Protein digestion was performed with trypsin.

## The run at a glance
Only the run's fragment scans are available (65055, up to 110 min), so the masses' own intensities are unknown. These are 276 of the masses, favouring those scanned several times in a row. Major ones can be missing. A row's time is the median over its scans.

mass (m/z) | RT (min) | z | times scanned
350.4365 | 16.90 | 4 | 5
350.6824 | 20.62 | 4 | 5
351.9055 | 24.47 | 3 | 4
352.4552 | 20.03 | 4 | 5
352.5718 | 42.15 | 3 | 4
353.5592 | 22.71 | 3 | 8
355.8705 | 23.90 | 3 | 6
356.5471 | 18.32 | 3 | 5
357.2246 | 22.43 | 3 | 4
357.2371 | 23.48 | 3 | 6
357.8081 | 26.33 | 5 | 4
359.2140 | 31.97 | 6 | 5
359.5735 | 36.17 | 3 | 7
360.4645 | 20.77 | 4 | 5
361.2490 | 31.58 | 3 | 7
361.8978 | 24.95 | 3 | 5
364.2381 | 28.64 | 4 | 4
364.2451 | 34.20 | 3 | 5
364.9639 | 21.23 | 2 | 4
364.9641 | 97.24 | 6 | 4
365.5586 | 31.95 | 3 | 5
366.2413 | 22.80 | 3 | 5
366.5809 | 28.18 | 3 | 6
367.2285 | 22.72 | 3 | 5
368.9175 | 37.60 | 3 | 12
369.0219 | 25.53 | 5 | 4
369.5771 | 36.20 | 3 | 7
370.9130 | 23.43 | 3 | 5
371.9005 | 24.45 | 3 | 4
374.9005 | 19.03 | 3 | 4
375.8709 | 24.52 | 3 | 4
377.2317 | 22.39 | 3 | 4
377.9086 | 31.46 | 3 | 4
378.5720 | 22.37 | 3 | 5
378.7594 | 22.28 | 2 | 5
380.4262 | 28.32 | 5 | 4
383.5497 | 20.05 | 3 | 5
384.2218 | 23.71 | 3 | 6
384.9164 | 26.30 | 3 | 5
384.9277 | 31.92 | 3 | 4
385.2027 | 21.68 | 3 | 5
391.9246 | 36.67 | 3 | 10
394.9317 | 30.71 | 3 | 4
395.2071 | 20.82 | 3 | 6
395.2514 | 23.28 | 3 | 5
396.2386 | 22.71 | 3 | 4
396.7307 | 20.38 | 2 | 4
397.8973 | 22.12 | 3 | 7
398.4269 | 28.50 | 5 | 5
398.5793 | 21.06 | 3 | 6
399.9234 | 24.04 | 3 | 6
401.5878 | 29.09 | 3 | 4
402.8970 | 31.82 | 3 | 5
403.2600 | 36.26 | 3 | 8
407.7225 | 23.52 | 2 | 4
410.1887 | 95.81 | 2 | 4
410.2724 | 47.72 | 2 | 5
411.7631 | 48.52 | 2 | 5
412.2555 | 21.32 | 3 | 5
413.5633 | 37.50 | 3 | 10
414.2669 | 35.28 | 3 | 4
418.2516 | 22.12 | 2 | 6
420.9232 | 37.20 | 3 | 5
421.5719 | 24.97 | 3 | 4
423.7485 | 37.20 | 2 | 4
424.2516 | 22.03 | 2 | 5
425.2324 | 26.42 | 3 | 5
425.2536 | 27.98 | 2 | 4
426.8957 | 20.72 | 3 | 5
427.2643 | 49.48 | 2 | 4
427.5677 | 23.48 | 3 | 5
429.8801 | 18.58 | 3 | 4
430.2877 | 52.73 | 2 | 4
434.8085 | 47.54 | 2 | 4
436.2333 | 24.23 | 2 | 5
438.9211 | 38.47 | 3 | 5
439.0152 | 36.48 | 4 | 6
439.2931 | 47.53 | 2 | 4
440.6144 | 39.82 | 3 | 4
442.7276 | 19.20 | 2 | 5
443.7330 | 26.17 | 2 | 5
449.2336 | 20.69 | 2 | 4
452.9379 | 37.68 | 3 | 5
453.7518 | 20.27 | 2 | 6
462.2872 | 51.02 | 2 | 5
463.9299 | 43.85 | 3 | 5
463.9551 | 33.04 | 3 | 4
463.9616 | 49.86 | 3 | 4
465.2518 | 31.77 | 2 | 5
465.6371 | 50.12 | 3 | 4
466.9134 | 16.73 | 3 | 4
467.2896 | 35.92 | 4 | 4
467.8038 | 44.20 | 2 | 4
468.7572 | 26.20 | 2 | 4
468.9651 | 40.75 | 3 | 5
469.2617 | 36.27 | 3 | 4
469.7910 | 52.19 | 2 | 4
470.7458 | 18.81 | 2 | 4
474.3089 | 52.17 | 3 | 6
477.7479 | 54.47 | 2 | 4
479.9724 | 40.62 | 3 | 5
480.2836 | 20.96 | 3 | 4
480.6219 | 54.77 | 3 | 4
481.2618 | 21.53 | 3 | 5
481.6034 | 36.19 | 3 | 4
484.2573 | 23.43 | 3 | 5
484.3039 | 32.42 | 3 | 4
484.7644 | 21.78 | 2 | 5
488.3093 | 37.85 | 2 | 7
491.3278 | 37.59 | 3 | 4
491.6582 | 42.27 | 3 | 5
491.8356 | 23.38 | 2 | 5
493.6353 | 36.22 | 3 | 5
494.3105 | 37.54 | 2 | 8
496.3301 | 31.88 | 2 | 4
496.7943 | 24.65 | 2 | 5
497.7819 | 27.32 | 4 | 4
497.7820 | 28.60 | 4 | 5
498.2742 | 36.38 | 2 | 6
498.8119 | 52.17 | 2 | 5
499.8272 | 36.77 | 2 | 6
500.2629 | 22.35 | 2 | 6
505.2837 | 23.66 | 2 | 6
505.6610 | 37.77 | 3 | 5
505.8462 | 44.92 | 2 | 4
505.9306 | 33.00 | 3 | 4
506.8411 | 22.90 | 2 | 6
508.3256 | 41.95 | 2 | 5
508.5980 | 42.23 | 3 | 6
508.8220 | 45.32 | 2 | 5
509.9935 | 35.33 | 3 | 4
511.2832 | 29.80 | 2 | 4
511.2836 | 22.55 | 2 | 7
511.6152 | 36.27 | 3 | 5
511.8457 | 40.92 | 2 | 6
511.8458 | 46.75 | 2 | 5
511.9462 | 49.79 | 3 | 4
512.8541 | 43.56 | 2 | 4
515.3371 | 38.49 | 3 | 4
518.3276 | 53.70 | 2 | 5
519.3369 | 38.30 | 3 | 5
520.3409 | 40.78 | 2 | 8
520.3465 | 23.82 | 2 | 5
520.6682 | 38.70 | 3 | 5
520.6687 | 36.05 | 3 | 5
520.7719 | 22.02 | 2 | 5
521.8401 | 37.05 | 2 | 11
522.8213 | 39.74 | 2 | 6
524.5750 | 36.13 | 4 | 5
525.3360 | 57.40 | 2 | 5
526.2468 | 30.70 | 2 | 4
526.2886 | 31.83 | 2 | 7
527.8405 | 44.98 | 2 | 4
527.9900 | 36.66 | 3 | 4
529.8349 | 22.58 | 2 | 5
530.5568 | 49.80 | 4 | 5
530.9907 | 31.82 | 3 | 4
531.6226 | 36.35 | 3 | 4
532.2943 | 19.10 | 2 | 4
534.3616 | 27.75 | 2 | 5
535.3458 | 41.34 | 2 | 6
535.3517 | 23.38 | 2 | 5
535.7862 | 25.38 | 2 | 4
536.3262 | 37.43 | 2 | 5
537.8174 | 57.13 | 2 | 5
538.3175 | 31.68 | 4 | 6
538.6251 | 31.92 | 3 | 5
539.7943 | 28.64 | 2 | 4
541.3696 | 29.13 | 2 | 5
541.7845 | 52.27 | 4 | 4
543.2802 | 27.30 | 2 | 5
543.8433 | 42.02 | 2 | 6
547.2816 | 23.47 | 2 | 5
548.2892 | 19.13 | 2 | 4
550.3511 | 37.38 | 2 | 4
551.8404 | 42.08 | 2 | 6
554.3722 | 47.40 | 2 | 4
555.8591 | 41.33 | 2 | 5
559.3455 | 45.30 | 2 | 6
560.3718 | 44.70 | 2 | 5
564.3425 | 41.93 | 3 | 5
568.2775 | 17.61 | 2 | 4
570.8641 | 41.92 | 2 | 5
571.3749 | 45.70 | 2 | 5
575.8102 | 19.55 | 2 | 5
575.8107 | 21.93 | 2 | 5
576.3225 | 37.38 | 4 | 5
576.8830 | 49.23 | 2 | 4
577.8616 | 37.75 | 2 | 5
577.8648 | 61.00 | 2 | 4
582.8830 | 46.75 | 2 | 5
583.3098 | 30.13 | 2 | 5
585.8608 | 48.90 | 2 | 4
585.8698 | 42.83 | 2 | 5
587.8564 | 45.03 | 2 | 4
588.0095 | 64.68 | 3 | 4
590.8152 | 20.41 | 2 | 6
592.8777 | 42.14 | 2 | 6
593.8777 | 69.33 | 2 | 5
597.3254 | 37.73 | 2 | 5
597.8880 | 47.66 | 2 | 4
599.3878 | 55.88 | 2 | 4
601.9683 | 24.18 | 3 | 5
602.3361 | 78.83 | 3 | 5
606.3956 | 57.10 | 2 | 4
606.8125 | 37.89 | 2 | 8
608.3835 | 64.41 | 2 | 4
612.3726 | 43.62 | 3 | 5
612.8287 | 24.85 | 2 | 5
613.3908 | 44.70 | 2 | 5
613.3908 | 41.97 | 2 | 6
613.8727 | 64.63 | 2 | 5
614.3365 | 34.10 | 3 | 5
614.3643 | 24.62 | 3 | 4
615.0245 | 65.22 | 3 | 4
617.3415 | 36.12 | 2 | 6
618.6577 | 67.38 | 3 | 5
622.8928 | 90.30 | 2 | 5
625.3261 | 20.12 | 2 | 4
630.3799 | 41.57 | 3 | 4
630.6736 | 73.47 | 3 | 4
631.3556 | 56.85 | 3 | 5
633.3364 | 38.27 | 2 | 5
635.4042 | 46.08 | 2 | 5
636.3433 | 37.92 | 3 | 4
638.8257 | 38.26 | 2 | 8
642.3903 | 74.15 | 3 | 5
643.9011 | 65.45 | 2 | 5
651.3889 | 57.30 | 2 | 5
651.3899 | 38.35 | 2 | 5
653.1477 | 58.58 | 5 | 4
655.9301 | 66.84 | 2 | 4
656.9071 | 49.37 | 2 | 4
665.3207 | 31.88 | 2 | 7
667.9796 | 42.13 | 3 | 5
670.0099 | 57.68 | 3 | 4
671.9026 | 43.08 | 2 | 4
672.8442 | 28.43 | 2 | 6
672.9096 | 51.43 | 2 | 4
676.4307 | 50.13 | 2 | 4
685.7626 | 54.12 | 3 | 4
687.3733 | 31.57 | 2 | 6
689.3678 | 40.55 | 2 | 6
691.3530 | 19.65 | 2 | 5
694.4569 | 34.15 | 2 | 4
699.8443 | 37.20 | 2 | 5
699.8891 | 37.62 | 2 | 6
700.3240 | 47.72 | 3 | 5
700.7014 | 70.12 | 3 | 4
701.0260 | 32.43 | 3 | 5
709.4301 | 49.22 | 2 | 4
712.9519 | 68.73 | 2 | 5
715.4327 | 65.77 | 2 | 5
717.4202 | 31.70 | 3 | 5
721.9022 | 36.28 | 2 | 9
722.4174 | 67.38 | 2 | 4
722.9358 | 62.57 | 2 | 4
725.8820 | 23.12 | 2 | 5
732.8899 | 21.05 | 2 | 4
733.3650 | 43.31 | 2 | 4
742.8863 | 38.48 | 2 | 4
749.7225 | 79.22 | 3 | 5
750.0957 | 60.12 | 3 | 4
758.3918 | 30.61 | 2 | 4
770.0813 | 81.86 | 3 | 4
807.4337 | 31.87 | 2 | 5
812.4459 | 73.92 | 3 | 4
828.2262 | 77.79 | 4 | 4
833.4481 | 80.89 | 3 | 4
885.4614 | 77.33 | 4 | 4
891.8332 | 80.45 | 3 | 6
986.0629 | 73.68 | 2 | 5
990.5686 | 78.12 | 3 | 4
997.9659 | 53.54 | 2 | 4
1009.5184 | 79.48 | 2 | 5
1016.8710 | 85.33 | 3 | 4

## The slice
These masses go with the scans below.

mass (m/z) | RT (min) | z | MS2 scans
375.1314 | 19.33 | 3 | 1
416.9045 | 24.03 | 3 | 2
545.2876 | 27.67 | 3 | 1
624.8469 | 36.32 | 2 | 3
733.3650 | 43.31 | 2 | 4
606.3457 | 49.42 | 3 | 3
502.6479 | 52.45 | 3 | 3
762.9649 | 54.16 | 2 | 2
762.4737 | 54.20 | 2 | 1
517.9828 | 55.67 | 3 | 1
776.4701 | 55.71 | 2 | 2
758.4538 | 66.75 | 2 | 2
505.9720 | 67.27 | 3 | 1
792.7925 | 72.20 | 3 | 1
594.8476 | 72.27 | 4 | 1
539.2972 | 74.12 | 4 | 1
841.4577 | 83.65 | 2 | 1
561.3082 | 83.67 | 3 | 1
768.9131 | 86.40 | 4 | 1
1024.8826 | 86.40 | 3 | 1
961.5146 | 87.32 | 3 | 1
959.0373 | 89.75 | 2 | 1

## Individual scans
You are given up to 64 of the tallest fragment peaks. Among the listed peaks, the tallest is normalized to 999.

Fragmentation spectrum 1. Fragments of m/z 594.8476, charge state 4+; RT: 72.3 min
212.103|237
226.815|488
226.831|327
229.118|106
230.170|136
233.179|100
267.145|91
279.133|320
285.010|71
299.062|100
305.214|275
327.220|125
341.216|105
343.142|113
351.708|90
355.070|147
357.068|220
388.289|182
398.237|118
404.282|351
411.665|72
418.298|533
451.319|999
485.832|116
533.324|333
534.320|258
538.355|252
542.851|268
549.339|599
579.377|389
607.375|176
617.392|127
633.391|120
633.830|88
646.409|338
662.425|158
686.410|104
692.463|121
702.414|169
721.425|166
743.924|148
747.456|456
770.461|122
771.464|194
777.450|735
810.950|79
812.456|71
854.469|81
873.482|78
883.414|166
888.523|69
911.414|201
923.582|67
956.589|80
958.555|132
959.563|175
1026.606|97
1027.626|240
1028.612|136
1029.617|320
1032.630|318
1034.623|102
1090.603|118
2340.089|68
Interpreted peaks: y1 (451.319); y2 (538.355); y3++ (485.832); y4++ (542.851); y5++ (607.375); y7++ (686.410); y8++ (743.924); b1 (418.298); b2 (549.339); b3 (662.425); b4 (777.450); cleaved tag (305.214)
Hits: {"[TMTpro]-IMIDLDGTENK[TMTpro]SK[TMTpro]": "99%"}
Likely interfering peptide: [TMTpro]-VEITPGGMLQK[TMTpro] (3+), giving b2 (533.324); y2 (579.377); b3 (646.409); y3 (692.463); b4 (747.456); b7 (958.555)

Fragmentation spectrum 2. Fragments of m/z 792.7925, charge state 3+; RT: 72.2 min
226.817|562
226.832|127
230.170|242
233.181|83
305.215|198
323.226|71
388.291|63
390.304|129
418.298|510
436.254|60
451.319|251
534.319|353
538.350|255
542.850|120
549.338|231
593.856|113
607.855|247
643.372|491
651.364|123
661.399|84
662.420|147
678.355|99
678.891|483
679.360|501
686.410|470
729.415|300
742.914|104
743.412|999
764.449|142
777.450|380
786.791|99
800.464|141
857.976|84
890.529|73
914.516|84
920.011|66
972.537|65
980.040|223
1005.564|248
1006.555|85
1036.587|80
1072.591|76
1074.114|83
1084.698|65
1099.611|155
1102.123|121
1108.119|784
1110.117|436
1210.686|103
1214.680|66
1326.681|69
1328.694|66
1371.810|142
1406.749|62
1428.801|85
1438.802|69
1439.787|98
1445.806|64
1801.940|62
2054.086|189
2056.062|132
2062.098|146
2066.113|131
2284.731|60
The same neutral mass as scan 1, in a different charge state and at about the same time. The peaks in common include that scan's b1, b2, b3, b4, y1, y2, y4++ and y7++.
Interpreted peaks: y1 (451.319); y2 (538.350); y4 (1084.698); y4++ (542.850); y7 (1371.810); y7++ (686.410); y9++ (800.464); y10++ (857.976); y11++ (914.516); y12++ (980.040); b1 (418.298); b2 (549.338); b3 (662.420); b4 (777.450); b5 (890.529); b6 (1005.564); b11++ (920.011); a1 (390.304); parent-H2O+++ (786.791); cleaved tag (305.215)
Hits: {"[TMTpro]-IMIDLDGTENK[TMTpro]SK[TMTpro]": "99%"}

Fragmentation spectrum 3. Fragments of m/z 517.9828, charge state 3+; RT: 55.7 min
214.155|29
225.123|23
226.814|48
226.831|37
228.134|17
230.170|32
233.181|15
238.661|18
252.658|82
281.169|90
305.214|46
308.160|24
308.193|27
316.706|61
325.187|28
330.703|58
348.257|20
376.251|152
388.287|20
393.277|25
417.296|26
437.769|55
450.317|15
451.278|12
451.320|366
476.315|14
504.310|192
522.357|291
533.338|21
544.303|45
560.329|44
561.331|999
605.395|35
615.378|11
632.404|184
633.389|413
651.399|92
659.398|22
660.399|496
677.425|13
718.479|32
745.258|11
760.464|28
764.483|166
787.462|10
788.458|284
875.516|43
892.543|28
Interpreted peaks: y1 (451.320); y2 (522.357); y3 (651.399); y4 (764.483); y5 (892.543); b1 (376.251); b2 (504.310); b3 (561.331); b4 (660.399); b5 (788.458); y3-H2O (633.389); y5-NH3 (875.516); y5-H2O++ (437.769); b3-NH3 (544.303); a1 (348.257); a2 (476.315); a3 (533.338); a4 (632.404); a5 (760.464); internal-VQ (228.134); cleaved tag (305.214)
Hits: {"[TMTpro]-AQGVQLT[Formyl]AK[TMTpro]": "90%"}

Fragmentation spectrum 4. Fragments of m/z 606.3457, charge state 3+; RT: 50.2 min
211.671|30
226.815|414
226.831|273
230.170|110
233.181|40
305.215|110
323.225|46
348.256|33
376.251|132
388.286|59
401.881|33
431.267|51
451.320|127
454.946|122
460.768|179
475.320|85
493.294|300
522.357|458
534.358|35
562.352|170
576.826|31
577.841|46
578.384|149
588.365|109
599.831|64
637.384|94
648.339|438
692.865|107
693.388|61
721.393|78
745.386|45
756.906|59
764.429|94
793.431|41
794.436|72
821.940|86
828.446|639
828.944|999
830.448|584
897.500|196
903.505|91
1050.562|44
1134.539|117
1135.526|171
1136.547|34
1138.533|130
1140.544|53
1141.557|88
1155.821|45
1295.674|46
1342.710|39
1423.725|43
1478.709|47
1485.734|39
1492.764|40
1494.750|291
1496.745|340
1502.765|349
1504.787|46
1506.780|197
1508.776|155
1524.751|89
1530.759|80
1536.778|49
Interpreted peaks: y1 (451.320); y6 (897.500); y10 (1342.710); y11++ (721.393); b1 (376.251); b2 (475.320); b4 (693.388); b5 (764.429); b6++ (460.768); y2-NH3 (562.352); y5-NH3 (793.431); b6-NH3 (903.505); a1 (348.256); cleaved tag (305.215)
Hits: {"[TMTpro]-AVAM[Oxidation]ARSGSSQK[TMTpro]": "65%", "another sequence or form": "35%"}

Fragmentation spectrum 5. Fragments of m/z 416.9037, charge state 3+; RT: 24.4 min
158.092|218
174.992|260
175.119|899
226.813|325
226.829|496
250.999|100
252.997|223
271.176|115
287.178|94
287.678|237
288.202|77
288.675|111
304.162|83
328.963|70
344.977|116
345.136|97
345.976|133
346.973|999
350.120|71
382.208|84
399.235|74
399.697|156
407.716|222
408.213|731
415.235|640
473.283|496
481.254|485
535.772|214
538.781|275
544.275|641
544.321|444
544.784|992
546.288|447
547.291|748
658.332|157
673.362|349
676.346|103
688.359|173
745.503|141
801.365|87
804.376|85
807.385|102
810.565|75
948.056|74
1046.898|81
Interpreted peaks: y1 (175.119); y2 (288.202); y4 (473.283); y5 (544.321); y6 (673.362); y7++ (415.235); b2++ (288.675); b6++ (481.254); y1-NH3 (158.092); y2-NH3 (271.176); y3-NH3 (399.235); b3-NH3 (688.359)
Hits: {"[TMTpro]-DREAGQIR": "95%"}

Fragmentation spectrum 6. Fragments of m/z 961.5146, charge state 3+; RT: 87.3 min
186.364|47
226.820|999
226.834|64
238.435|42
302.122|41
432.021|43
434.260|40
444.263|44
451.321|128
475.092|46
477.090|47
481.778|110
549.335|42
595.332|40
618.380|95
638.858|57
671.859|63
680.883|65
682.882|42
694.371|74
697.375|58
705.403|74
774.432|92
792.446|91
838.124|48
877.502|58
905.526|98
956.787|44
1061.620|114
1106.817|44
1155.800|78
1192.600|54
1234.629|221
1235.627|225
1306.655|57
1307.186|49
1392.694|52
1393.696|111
Interpreted peaks: y6 (694.371); y11 (1234.629); y13 (1392.694); b1 (434.260); b3 (618.380); b4 (705.403); b5 (792.446); b6 (905.526); b8 (1061.620); b5-H2O (774.432); y11 isotope (1235.627)
Hits: {"[TMTpro]-EAISSLGVNTTLSAPIQSDFLMAGR": "90%"}

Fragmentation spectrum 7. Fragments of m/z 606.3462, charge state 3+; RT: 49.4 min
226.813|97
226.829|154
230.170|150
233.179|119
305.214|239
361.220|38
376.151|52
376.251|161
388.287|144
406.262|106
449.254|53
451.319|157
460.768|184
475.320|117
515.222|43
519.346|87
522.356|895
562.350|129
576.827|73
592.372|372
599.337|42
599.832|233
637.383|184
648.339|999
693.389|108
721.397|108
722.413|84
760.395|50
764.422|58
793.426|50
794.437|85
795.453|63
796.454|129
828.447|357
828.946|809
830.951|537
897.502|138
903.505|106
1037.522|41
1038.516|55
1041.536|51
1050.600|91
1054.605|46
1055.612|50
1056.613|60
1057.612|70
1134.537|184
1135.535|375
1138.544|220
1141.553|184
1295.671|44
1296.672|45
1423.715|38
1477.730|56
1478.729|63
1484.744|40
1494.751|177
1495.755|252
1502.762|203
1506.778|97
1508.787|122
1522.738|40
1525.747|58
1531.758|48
Interpreted peaks: y1 (451.319); y6 (897.502); y6++ (449.254); y11++ (721.397); b1 (376.251); b2 (475.320); b4 (693.389); b5 (764.422); b6++ (460.768); y2-NH3 (562.350); y5-NH3 (793.426); b6-NH3 (903.505); cleaved tag (305.214)
Hits: {"[TMTpro]-AVAM[Oxidation]ARSGSSQK[TMTpro]": "45%", "another sequence or form": "55%"}

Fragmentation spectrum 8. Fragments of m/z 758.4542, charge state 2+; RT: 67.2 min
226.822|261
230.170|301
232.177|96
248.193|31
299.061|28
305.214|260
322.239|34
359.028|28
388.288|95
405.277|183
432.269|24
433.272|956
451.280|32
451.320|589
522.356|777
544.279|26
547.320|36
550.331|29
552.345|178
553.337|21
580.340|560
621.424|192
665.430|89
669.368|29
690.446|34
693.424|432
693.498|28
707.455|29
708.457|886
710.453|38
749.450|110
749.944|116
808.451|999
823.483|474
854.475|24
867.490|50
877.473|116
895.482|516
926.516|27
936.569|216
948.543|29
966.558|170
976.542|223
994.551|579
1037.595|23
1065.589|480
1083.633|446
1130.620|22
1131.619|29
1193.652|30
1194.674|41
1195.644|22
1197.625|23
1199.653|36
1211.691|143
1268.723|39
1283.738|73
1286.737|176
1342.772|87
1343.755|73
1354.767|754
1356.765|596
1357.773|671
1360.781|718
Interpreted peaks: y1 (451.320); y2 (522.356); y3 (621.424); y4 (708.457); y5 (823.483); y6 (936.569); y7 (1083.633); b1 (433.272); b2 (580.340); b3 (693.424); b4 (808.451); b5 (895.482); b6 (994.551); b7 (1065.589); y4-H2O (690.446); b5-H2O (877.473); b6-H2O (976.542); a1 (405.277); a2 (552.345); a3 (665.430); a5 (867.490); a6 (966.558); a7 (1037.595); parent-H2O++ (749.450); parent-NH3++ (749.944); cleaved tag (305.214)
Hits: {"[TMTpro]-QFLDSVAK[TMTpro]": "99%"}

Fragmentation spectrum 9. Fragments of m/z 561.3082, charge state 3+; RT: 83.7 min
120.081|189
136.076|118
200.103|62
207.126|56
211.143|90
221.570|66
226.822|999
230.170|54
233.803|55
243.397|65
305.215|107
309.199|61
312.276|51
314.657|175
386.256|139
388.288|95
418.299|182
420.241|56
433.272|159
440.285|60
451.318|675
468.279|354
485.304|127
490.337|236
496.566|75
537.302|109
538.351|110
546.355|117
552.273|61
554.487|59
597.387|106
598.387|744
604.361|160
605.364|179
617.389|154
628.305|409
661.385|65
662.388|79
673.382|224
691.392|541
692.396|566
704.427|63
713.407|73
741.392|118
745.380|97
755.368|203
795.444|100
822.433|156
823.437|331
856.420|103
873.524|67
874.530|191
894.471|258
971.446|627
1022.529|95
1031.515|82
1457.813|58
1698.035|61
Interpreted peaks: y1 (451.318); y2 (598.387); b1 (468.279); b2 (628.305); b3 (741.392); b4 (856.420); b5 (971.446); a1 (440.285); a3 (713.407); imm F (120.081); imm Y (136.076); cleaved tag (305.215)
Hits: {"[TMTpro]-YC[Carbamidomethyl]LDDIFK[TMTpro]": "99%"}

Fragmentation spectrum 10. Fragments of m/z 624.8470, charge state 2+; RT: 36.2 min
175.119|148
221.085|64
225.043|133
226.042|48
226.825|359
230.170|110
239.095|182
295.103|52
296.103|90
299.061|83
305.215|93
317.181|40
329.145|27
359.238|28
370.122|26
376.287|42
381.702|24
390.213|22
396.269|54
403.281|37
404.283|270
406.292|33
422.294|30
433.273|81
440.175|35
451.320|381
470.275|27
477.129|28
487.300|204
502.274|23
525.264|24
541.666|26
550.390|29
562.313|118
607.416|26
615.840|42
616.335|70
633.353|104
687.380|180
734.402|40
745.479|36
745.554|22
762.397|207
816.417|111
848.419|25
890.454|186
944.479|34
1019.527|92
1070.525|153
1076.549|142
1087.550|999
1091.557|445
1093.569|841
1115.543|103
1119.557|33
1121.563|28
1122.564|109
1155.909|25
Interpreted peaks: y1 (175.119); y3 (359.238); y4 (487.300); y5 (616.335); y6 (687.380); y7 (816.417); b1 (433.273); b2 (562.313); b3 (633.353); b4 (762.397); b5 (890.454); y4-NH3 (470.275); a4 (734.402); parent-H2O++ (615.840); internal-AEQ (329.145); cleaved tag (305.215)
Hits: {"[TMTpro]-QEAEQLAR": "99%"}

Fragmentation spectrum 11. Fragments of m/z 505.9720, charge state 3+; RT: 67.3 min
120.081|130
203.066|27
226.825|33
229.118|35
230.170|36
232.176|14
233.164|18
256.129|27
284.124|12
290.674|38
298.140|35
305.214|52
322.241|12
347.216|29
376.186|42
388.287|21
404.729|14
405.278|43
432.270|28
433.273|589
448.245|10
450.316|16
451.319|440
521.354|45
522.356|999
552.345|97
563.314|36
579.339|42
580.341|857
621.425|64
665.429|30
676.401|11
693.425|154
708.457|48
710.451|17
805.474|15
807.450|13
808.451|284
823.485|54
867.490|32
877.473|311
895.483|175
Same neutral mass as scan 8, in a different charge state and at about the same time. Shared peaks include scan 8's b3, b4, b5, y1, y2, y3, y4 and y5.
Interpreted peaks: y1 (451.319); y2 (522.356); y3 (621.425); y4 (708.457); y5 (823.485); b1 (433.273); b2 (580.341); b3 (693.425); b4 (808.451); b5 (895.483); y5-H2O (805.474); b2-NH3 (563.314); b3-NH3 (676.401); b5-H2O (877.473); a1 (405.278); a2 (552.345); a3 (665.429); a5 (867.490); internal-DS (203.066); internal-LD (229.118); internal-FLD (376.186); imm F (120.081); cleaved tag (305.214)
Hits: {"[TMTpro]-QFLDSVAK[TMTpro]": "99%"}

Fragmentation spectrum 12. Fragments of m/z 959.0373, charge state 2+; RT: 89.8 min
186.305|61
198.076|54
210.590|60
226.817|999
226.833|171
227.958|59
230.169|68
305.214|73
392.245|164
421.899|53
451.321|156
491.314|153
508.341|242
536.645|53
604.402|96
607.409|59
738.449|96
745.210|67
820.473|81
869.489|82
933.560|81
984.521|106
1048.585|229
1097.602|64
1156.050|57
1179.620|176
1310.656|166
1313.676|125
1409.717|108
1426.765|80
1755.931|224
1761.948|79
Interpreted peaks: y1 (451.321); y2 (508.341); y3 (607.409); y4 (738.449); y5 (869.489); y6 (984.521); y7 (1097.602); y9 (1313.676); y10 (1426.765); b1 (392.245); b2 (491.314); b3 (604.402); b5 (820.473); b6 (933.560); b7 (1048.585); b8 (1179.620); b9 (1310.656); cleaved tag (305.214)
Hits: {"[TMTpro]-SVLSELDMMVGK[TMTpro]": "99%"}

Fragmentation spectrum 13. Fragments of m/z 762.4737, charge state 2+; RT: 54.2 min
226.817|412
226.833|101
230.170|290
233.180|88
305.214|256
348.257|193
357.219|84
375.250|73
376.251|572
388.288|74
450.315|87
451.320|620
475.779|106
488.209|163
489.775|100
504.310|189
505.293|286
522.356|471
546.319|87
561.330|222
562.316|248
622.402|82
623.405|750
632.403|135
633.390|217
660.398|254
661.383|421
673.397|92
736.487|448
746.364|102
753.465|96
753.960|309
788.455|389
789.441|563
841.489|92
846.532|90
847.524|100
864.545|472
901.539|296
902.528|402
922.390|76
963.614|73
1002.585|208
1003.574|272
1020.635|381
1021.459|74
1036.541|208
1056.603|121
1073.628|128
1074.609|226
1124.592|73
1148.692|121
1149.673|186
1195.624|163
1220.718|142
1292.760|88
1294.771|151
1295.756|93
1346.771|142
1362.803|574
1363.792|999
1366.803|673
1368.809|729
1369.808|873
Relative to scan 3, this peptide measures about 27.99 Da lighter. Shared peaks include scan 3's b1, b2, b3, b4, b5, y1 and y2. Shifted by that mass: scan 3's y3 to 623.405, y4 to 736.487, y5 to 864.545.
Interpreted peaks: y1 (451.320); y2 (522.356); y3 (623.405); y4 (736.487); y5 (864.545); y6 (963.614); y7 (1020.635); y8 (1148.692); b1 (376.251); b2 (504.310); b3 (561.330); b4 (660.398); b5 (788.455); b6 (901.539); b7 (1002.585); b8 (1073.628); y5-H2O (846.532); y5-NH3 (847.524); b8-NH3 (1056.603); a1 (348.257); a4 (632.403); parent-H2O++ (753.465); parent-NH3++ (753.960); cleaved tag (305.214)
Hits: {"[TMTpro]-AQGVQLTAK[TMTpro]": "99%"}

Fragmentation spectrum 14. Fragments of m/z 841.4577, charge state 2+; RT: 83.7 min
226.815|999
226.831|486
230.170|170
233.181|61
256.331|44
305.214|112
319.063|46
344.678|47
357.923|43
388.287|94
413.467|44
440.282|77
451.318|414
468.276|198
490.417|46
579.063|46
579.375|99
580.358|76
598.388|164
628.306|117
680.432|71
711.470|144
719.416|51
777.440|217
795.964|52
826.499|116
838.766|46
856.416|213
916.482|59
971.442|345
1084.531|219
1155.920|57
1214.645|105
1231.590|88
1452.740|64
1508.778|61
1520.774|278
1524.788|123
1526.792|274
The same neutral mass as scan 9, at another charge and at about the same time. Recurring here: that scan's b1, b2, b4, b5, y1 and y2.
Interpreted peaks: y1 (451.318); y2 (598.388); y3 (711.470); y4 (826.499); y7 (1214.645); b1 (468.276); b2 (628.306); b4 (856.416); b5 (971.442); b6 (1084.531); b7 (1231.590); a1 (440.282); cleaved tag (305.214)
Hits: {"[TMTpro]-YC[Carbamidomethyl]LDDIFK[TMTpro]": "99%"}

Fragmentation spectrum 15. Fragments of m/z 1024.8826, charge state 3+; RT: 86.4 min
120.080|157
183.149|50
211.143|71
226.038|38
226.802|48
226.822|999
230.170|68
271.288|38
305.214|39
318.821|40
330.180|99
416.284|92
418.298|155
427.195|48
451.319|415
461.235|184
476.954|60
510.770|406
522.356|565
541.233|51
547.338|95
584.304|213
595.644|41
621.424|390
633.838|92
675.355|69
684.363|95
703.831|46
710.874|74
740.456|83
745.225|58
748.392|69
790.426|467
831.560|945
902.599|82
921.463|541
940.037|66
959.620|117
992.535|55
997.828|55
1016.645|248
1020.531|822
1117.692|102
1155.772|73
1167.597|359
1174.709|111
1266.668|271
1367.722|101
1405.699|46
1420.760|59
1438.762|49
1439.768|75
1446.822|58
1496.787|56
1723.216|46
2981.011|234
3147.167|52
Interpreted peaks: y1 (451.319); y2 (522.356); y3 (621.424); y5 (831.560); y5++ (416.284); y6 (902.599); y7 (959.620); y8 (1016.645); y9 (1117.692); y10 (1174.709); y14 (1446.822); b1 (418.298); b2 (547.338); b5 (790.426); b6 (921.463); b7 (1020.531); b8 (1167.597); b9 (1266.668); b10 (1367.722); b11 (1438.762); a7 (992.535); internal-PI-CO (183.149); internal-PI (211.143); imm F (120.080); cleaved tag (305.214); b11 isotope (1439.768)
Hits: {"[TMTpro]-LEGADMVFVTAGMGGGTGTGGAPIVAK[TMTpro]": "99%"}

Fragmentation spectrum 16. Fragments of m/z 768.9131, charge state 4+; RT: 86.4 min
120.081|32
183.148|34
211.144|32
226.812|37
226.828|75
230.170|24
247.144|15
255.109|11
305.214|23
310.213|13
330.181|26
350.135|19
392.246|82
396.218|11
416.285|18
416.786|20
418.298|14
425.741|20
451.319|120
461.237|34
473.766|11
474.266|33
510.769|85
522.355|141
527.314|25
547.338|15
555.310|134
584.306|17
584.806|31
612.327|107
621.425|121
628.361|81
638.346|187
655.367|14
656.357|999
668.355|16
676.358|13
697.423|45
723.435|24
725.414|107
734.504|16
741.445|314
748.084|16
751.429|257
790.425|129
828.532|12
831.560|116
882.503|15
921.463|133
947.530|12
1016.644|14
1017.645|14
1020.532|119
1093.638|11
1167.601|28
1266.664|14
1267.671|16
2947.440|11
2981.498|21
The same neutral mass as scan 15, at another charge and at about the same time. Shared peaks include scan 15's b8, b9, y1, y2, y3, y5, y5++ and y8.
Interpreted peaks: y1 (451.319); y2 (522.355); y3 (621.425); y4 (734.504); y5 (831.560); y5++ (416.285); y8 (1016.644); b1 (418.298); b2 (547.338); b5 (790.425); b6 (921.463); b7 (1020.532); b8 (1167.601); b9 (1266.664); internal-PIV (310.213); imm F (120.081); cleaved tag (305.214); y8 isotope (1017.645); b9 isotope (1267.671)
Hits: {"[TMTpro]-LEGADMVFVTAGMGGGTGTGGAPIVAK[TMTpro]": "99%"}

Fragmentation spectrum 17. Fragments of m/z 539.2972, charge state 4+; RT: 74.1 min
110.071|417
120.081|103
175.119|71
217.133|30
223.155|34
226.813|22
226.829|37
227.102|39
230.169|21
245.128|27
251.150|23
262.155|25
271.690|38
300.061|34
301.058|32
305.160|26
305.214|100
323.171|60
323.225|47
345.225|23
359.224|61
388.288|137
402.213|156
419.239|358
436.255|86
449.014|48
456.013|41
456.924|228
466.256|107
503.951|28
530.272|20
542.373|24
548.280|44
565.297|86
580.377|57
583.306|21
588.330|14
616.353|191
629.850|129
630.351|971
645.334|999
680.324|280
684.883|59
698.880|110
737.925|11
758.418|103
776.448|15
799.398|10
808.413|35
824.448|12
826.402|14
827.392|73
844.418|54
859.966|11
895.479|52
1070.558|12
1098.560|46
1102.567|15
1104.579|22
Interpreted peaks: y1 (175.119); y3 (419.239); y4 (548.280); y5 (645.334); y5++ (323.171); y6 (758.418); y7 (895.479); y9++ (737.925); y11++ (859.966); b1 (436.255); b2 (565.297); b3 (680.324); b4 (827.392); b5++ (630.351); b6++ (698.880); b6+++ (466.256); b7+++ (503.951); y2-NH3 (305.160); y3-NH3 (402.213); y4-H2O (530.272); a4 (799.398); internal-PF-CO (217.133); internal-HL-CO (223.155); internal-PE (227.102); internal-PF (245.128); internal-HL (251.150); internal-FK[TMTpro] (580.377); internal-EN[Deamidated]FK[TMTpro] (824.448); imm H (110.071); imm F (120.081); cleaved tag (305.214)
Hits: {"[TMTpro]-MEN[Deamidated]FK[TMTpro]HLPEPFR": "99%"}

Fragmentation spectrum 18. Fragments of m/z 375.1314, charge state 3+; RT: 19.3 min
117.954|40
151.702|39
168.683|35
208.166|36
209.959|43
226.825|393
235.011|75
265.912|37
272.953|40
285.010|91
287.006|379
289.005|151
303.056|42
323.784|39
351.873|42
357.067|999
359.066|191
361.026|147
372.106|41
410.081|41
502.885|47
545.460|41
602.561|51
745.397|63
Interpreted peaks: no ion series assigned
Hits: none found

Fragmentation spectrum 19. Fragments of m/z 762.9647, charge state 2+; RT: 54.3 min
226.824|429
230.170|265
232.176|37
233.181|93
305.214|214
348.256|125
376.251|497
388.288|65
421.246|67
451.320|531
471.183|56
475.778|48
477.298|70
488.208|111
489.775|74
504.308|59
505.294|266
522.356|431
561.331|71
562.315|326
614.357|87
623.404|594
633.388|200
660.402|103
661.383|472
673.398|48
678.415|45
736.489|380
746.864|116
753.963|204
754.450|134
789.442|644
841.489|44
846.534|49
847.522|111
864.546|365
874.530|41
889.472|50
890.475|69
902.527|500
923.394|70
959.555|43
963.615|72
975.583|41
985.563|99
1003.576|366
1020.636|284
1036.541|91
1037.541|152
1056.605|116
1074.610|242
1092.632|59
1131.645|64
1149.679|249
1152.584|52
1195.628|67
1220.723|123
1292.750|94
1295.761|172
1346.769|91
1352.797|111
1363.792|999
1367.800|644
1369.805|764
Compared with scan 13, this peptide measures about 0.98 Da heavier. Shared peaks include scan 13's b1, y1, y2, y3, y4, y5, y6 and y7. Moved by the same mass: that scan's b2 to 505.294, b3 to 562.315, b4 to 661.383, b5 to 789.442, b6 to 902.527.
Interpreted peaks: y1 (451.320); y2 (522.356); y3 (623.404); y4 (736.489); y5 (864.546); y6 (963.615); y7 (1020.636); y8 (1149.679); b1 (376.251); b2 (505.294); b3 (562.315); b4 (661.383); b5 (789.442); b6 (902.527); b7 (1003.576); b8 (1074.610); y5-H2O (846.534); y5-NH3 (847.522); b7-H2O (985.563); b8-H2O (1056.605); a1 (348.256); a2 (477.298); a4 (633.388); a6 (874.530); a7 (975.583); parent-H2O++ (753.963); parent-NH3++ (754.450); cleaved tag (305.214)
Hits: {"[TMTpro]-AQ[Deamidated]GVQLTAK[TMTpro]": "99%"}

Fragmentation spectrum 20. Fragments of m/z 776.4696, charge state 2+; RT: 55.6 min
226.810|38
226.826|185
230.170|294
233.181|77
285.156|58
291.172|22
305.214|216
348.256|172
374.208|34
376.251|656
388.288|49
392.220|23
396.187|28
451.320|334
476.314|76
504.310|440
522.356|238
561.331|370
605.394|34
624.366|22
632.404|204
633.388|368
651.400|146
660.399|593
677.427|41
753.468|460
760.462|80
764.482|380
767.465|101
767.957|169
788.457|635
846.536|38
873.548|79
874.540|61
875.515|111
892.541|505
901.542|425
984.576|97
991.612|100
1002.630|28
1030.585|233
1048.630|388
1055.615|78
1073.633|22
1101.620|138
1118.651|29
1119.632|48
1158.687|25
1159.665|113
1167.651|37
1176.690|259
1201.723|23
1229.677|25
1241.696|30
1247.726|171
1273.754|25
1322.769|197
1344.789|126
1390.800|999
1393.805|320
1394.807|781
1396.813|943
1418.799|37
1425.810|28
Same neutral mass as scan 3, in a different charge state and at about the same time. Shared peaks include scan 3's b3, b4, b5, y1, y2, y3, y4 and y5.
Interpreted peaks: y1 (451.320); y2 (522.356); y3 (651.400); y4 (764.482); y5 (892.541); y6 (991.612); y7 (1048.630); y8 (1176.690); b1 (376.251); b2 (504.310); b3 (561.331); b4 (660.399); b5 (788.457); b6 (901.542); b7 (1030.585); b8 (1101.620); y3-H2O (633.388); y5-NH3 (875.515); y8-H2O (1158.687); y8-NH3 (1159.665); a1 (348.256); a2 (476.314); a4 (632.404); a5 (760.462); a6 (873.548); a8 (1073.633); parent-H2O++ (767.465); parent-NH3++ (767.957); internal-QGV (285.156); cleaved tag (305.214)
Hits: {"[TMTpro]-AQGVQLT[Formyl]AK[TMTpro]": "90%"}

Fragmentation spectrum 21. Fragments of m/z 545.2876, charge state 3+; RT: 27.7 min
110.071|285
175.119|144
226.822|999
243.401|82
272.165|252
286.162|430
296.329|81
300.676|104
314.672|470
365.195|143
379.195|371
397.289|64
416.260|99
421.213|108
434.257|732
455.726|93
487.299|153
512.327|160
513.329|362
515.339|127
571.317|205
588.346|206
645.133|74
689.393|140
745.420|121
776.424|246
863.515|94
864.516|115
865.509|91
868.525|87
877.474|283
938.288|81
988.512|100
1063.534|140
Interpreted peaks: y1 (175.119); y3 (416.260); y4 (487.299); y5 (588.346); y6 (689.393); y7 (776.424); y8 (877.474); y10 (1063.534); b1 (434.257); b2 (571.317); b2++ (286.162); b3++ (314.672); b4++ (379.195); y9-H2O (988.512); imm H (110.071)
Hits: {"[TMTpro]-EHGETSTTAQIR": "99%"}

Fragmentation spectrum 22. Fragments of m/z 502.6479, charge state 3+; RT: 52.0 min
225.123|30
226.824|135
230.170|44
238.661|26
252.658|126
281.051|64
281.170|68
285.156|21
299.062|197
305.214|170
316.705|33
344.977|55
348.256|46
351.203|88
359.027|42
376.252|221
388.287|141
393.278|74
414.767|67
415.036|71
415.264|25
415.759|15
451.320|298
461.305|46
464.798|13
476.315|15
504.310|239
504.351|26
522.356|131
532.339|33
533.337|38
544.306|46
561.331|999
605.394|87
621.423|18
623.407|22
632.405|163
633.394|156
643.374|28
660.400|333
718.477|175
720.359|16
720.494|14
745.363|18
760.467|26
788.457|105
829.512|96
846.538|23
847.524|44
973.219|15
Relative to scan 13, the neutral mass is about 18.01 Da lighter. Shared peaks include that scan's b1, b2, b3, b4, b5, y1 and y2. Shifted by that mass: that scan's y3 to 605.394, y4 to 718.477, y5 to 846.538.
Interpreted peaks: y1 (451.320); y2 (522.356); y3 (605.394); y4 (718.477); y5 (846.538); b1 (376.252); b2 (504.310); b3 (561.331); b4 (660.400); b5 (788.457); y5-NH3 (829.512); y5-H2O++ (414.767); b3-NH3 (544.306); b4-NH3 (643.374); a1 (348.256); a2 (476.315); a3 (533.337); a4 (632.405); a5 (760.467); internal-QGV (285.156); cleaved tag (305.214)
Hits: {"[TMTpro]-AQGVQLT[Dehydrated]AK[TMTpro]": "85%", "another sequence or form": "15%"}

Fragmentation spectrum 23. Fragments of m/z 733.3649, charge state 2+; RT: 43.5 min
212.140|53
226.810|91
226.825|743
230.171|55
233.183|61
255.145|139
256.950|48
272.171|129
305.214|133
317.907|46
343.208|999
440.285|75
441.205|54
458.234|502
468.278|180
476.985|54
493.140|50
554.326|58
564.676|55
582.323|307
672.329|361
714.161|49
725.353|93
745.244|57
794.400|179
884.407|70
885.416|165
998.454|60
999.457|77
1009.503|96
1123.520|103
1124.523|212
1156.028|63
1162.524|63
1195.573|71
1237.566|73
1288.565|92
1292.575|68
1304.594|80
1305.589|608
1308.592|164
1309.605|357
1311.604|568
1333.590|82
Interpreted peaks: y2 (272.171); y3 (343.208); y4 (458.234); y6 (672.329); y8 (884.407); y9 (998.454); b1 (468.278); b2 (582.323); b4 (794.400); b7 (1123.520); y2-NH3 (255.145); y4-NH3 (441.205); a1 (440.285); a2 (554.326); cleaved tag (305.214)
Hits: {"[TMTpro]-YNPDVDDAPR": "99%"}

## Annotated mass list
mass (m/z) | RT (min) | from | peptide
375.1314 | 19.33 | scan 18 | unknown
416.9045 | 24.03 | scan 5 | [TMTpro]-DREAGQIR
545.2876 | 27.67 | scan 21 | [TMTpro]-EHGETSTTAQIR
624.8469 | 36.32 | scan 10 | [TMTpro]-QEAEQLAR
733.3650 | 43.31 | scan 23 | [TMTpro]-YNPDVDDAPR
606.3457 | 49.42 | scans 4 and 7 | [TMTpro]-AVAM[Oxidation]ARSGSSQK[TMTpro] (uncertain)
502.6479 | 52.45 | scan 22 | [TMTpro]-AQGVQLT[Dehydrated]AK[TMTpro]
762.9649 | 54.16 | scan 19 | [TMTpro]-AQ[Deamidated]GVQLTAK[TMTpro]
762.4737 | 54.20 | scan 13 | [TMTpro]-AQGVQLTAK[TMTpro]
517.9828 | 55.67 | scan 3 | [TMTpro]-AQGVQLT[Formyl]AK[TMTpro]
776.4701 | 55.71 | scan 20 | [TMTpro]-AQGVQLT[Formyl]AK[TMTpro]
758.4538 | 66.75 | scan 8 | [TMTpro]-QFLDSVAK[TMTpro]
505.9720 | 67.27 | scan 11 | [TMTpro]-QFLDSVAK[TMTpro]
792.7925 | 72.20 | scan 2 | [TMTpro]-IMIDLDGTENK[TMTpro]SK[TMTpro]
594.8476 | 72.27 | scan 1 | [TMTpro]-IMIDLDGTENK[TMTpro]SK[TMTpro]
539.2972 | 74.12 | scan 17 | [TMTpro]-MEN[Deamidated]FK[TMTpro]HLPEPFR
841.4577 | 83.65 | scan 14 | [TMTpro]-YC[Carbamidomethyl]LDDIFK[TMTpro]
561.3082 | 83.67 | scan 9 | [TMTpro]-YC[Carbamidomethyl]LDDIFK[TMTpro]
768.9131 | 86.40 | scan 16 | [TMTpro]-LEGADMVFVTAGMGGGTGTGGAPIVAK[TMTpro]
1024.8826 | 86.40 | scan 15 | [TMTpro]-LEGADMVFVTAGMGGGTGTGGAPIVAK[TMTpro]
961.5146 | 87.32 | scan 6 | [TMTpro]-EAISSLGVNTTLSAPIQSDFLMAGR
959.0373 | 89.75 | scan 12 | [TMTpro]-SVLSELDMMVGK[TMTpro]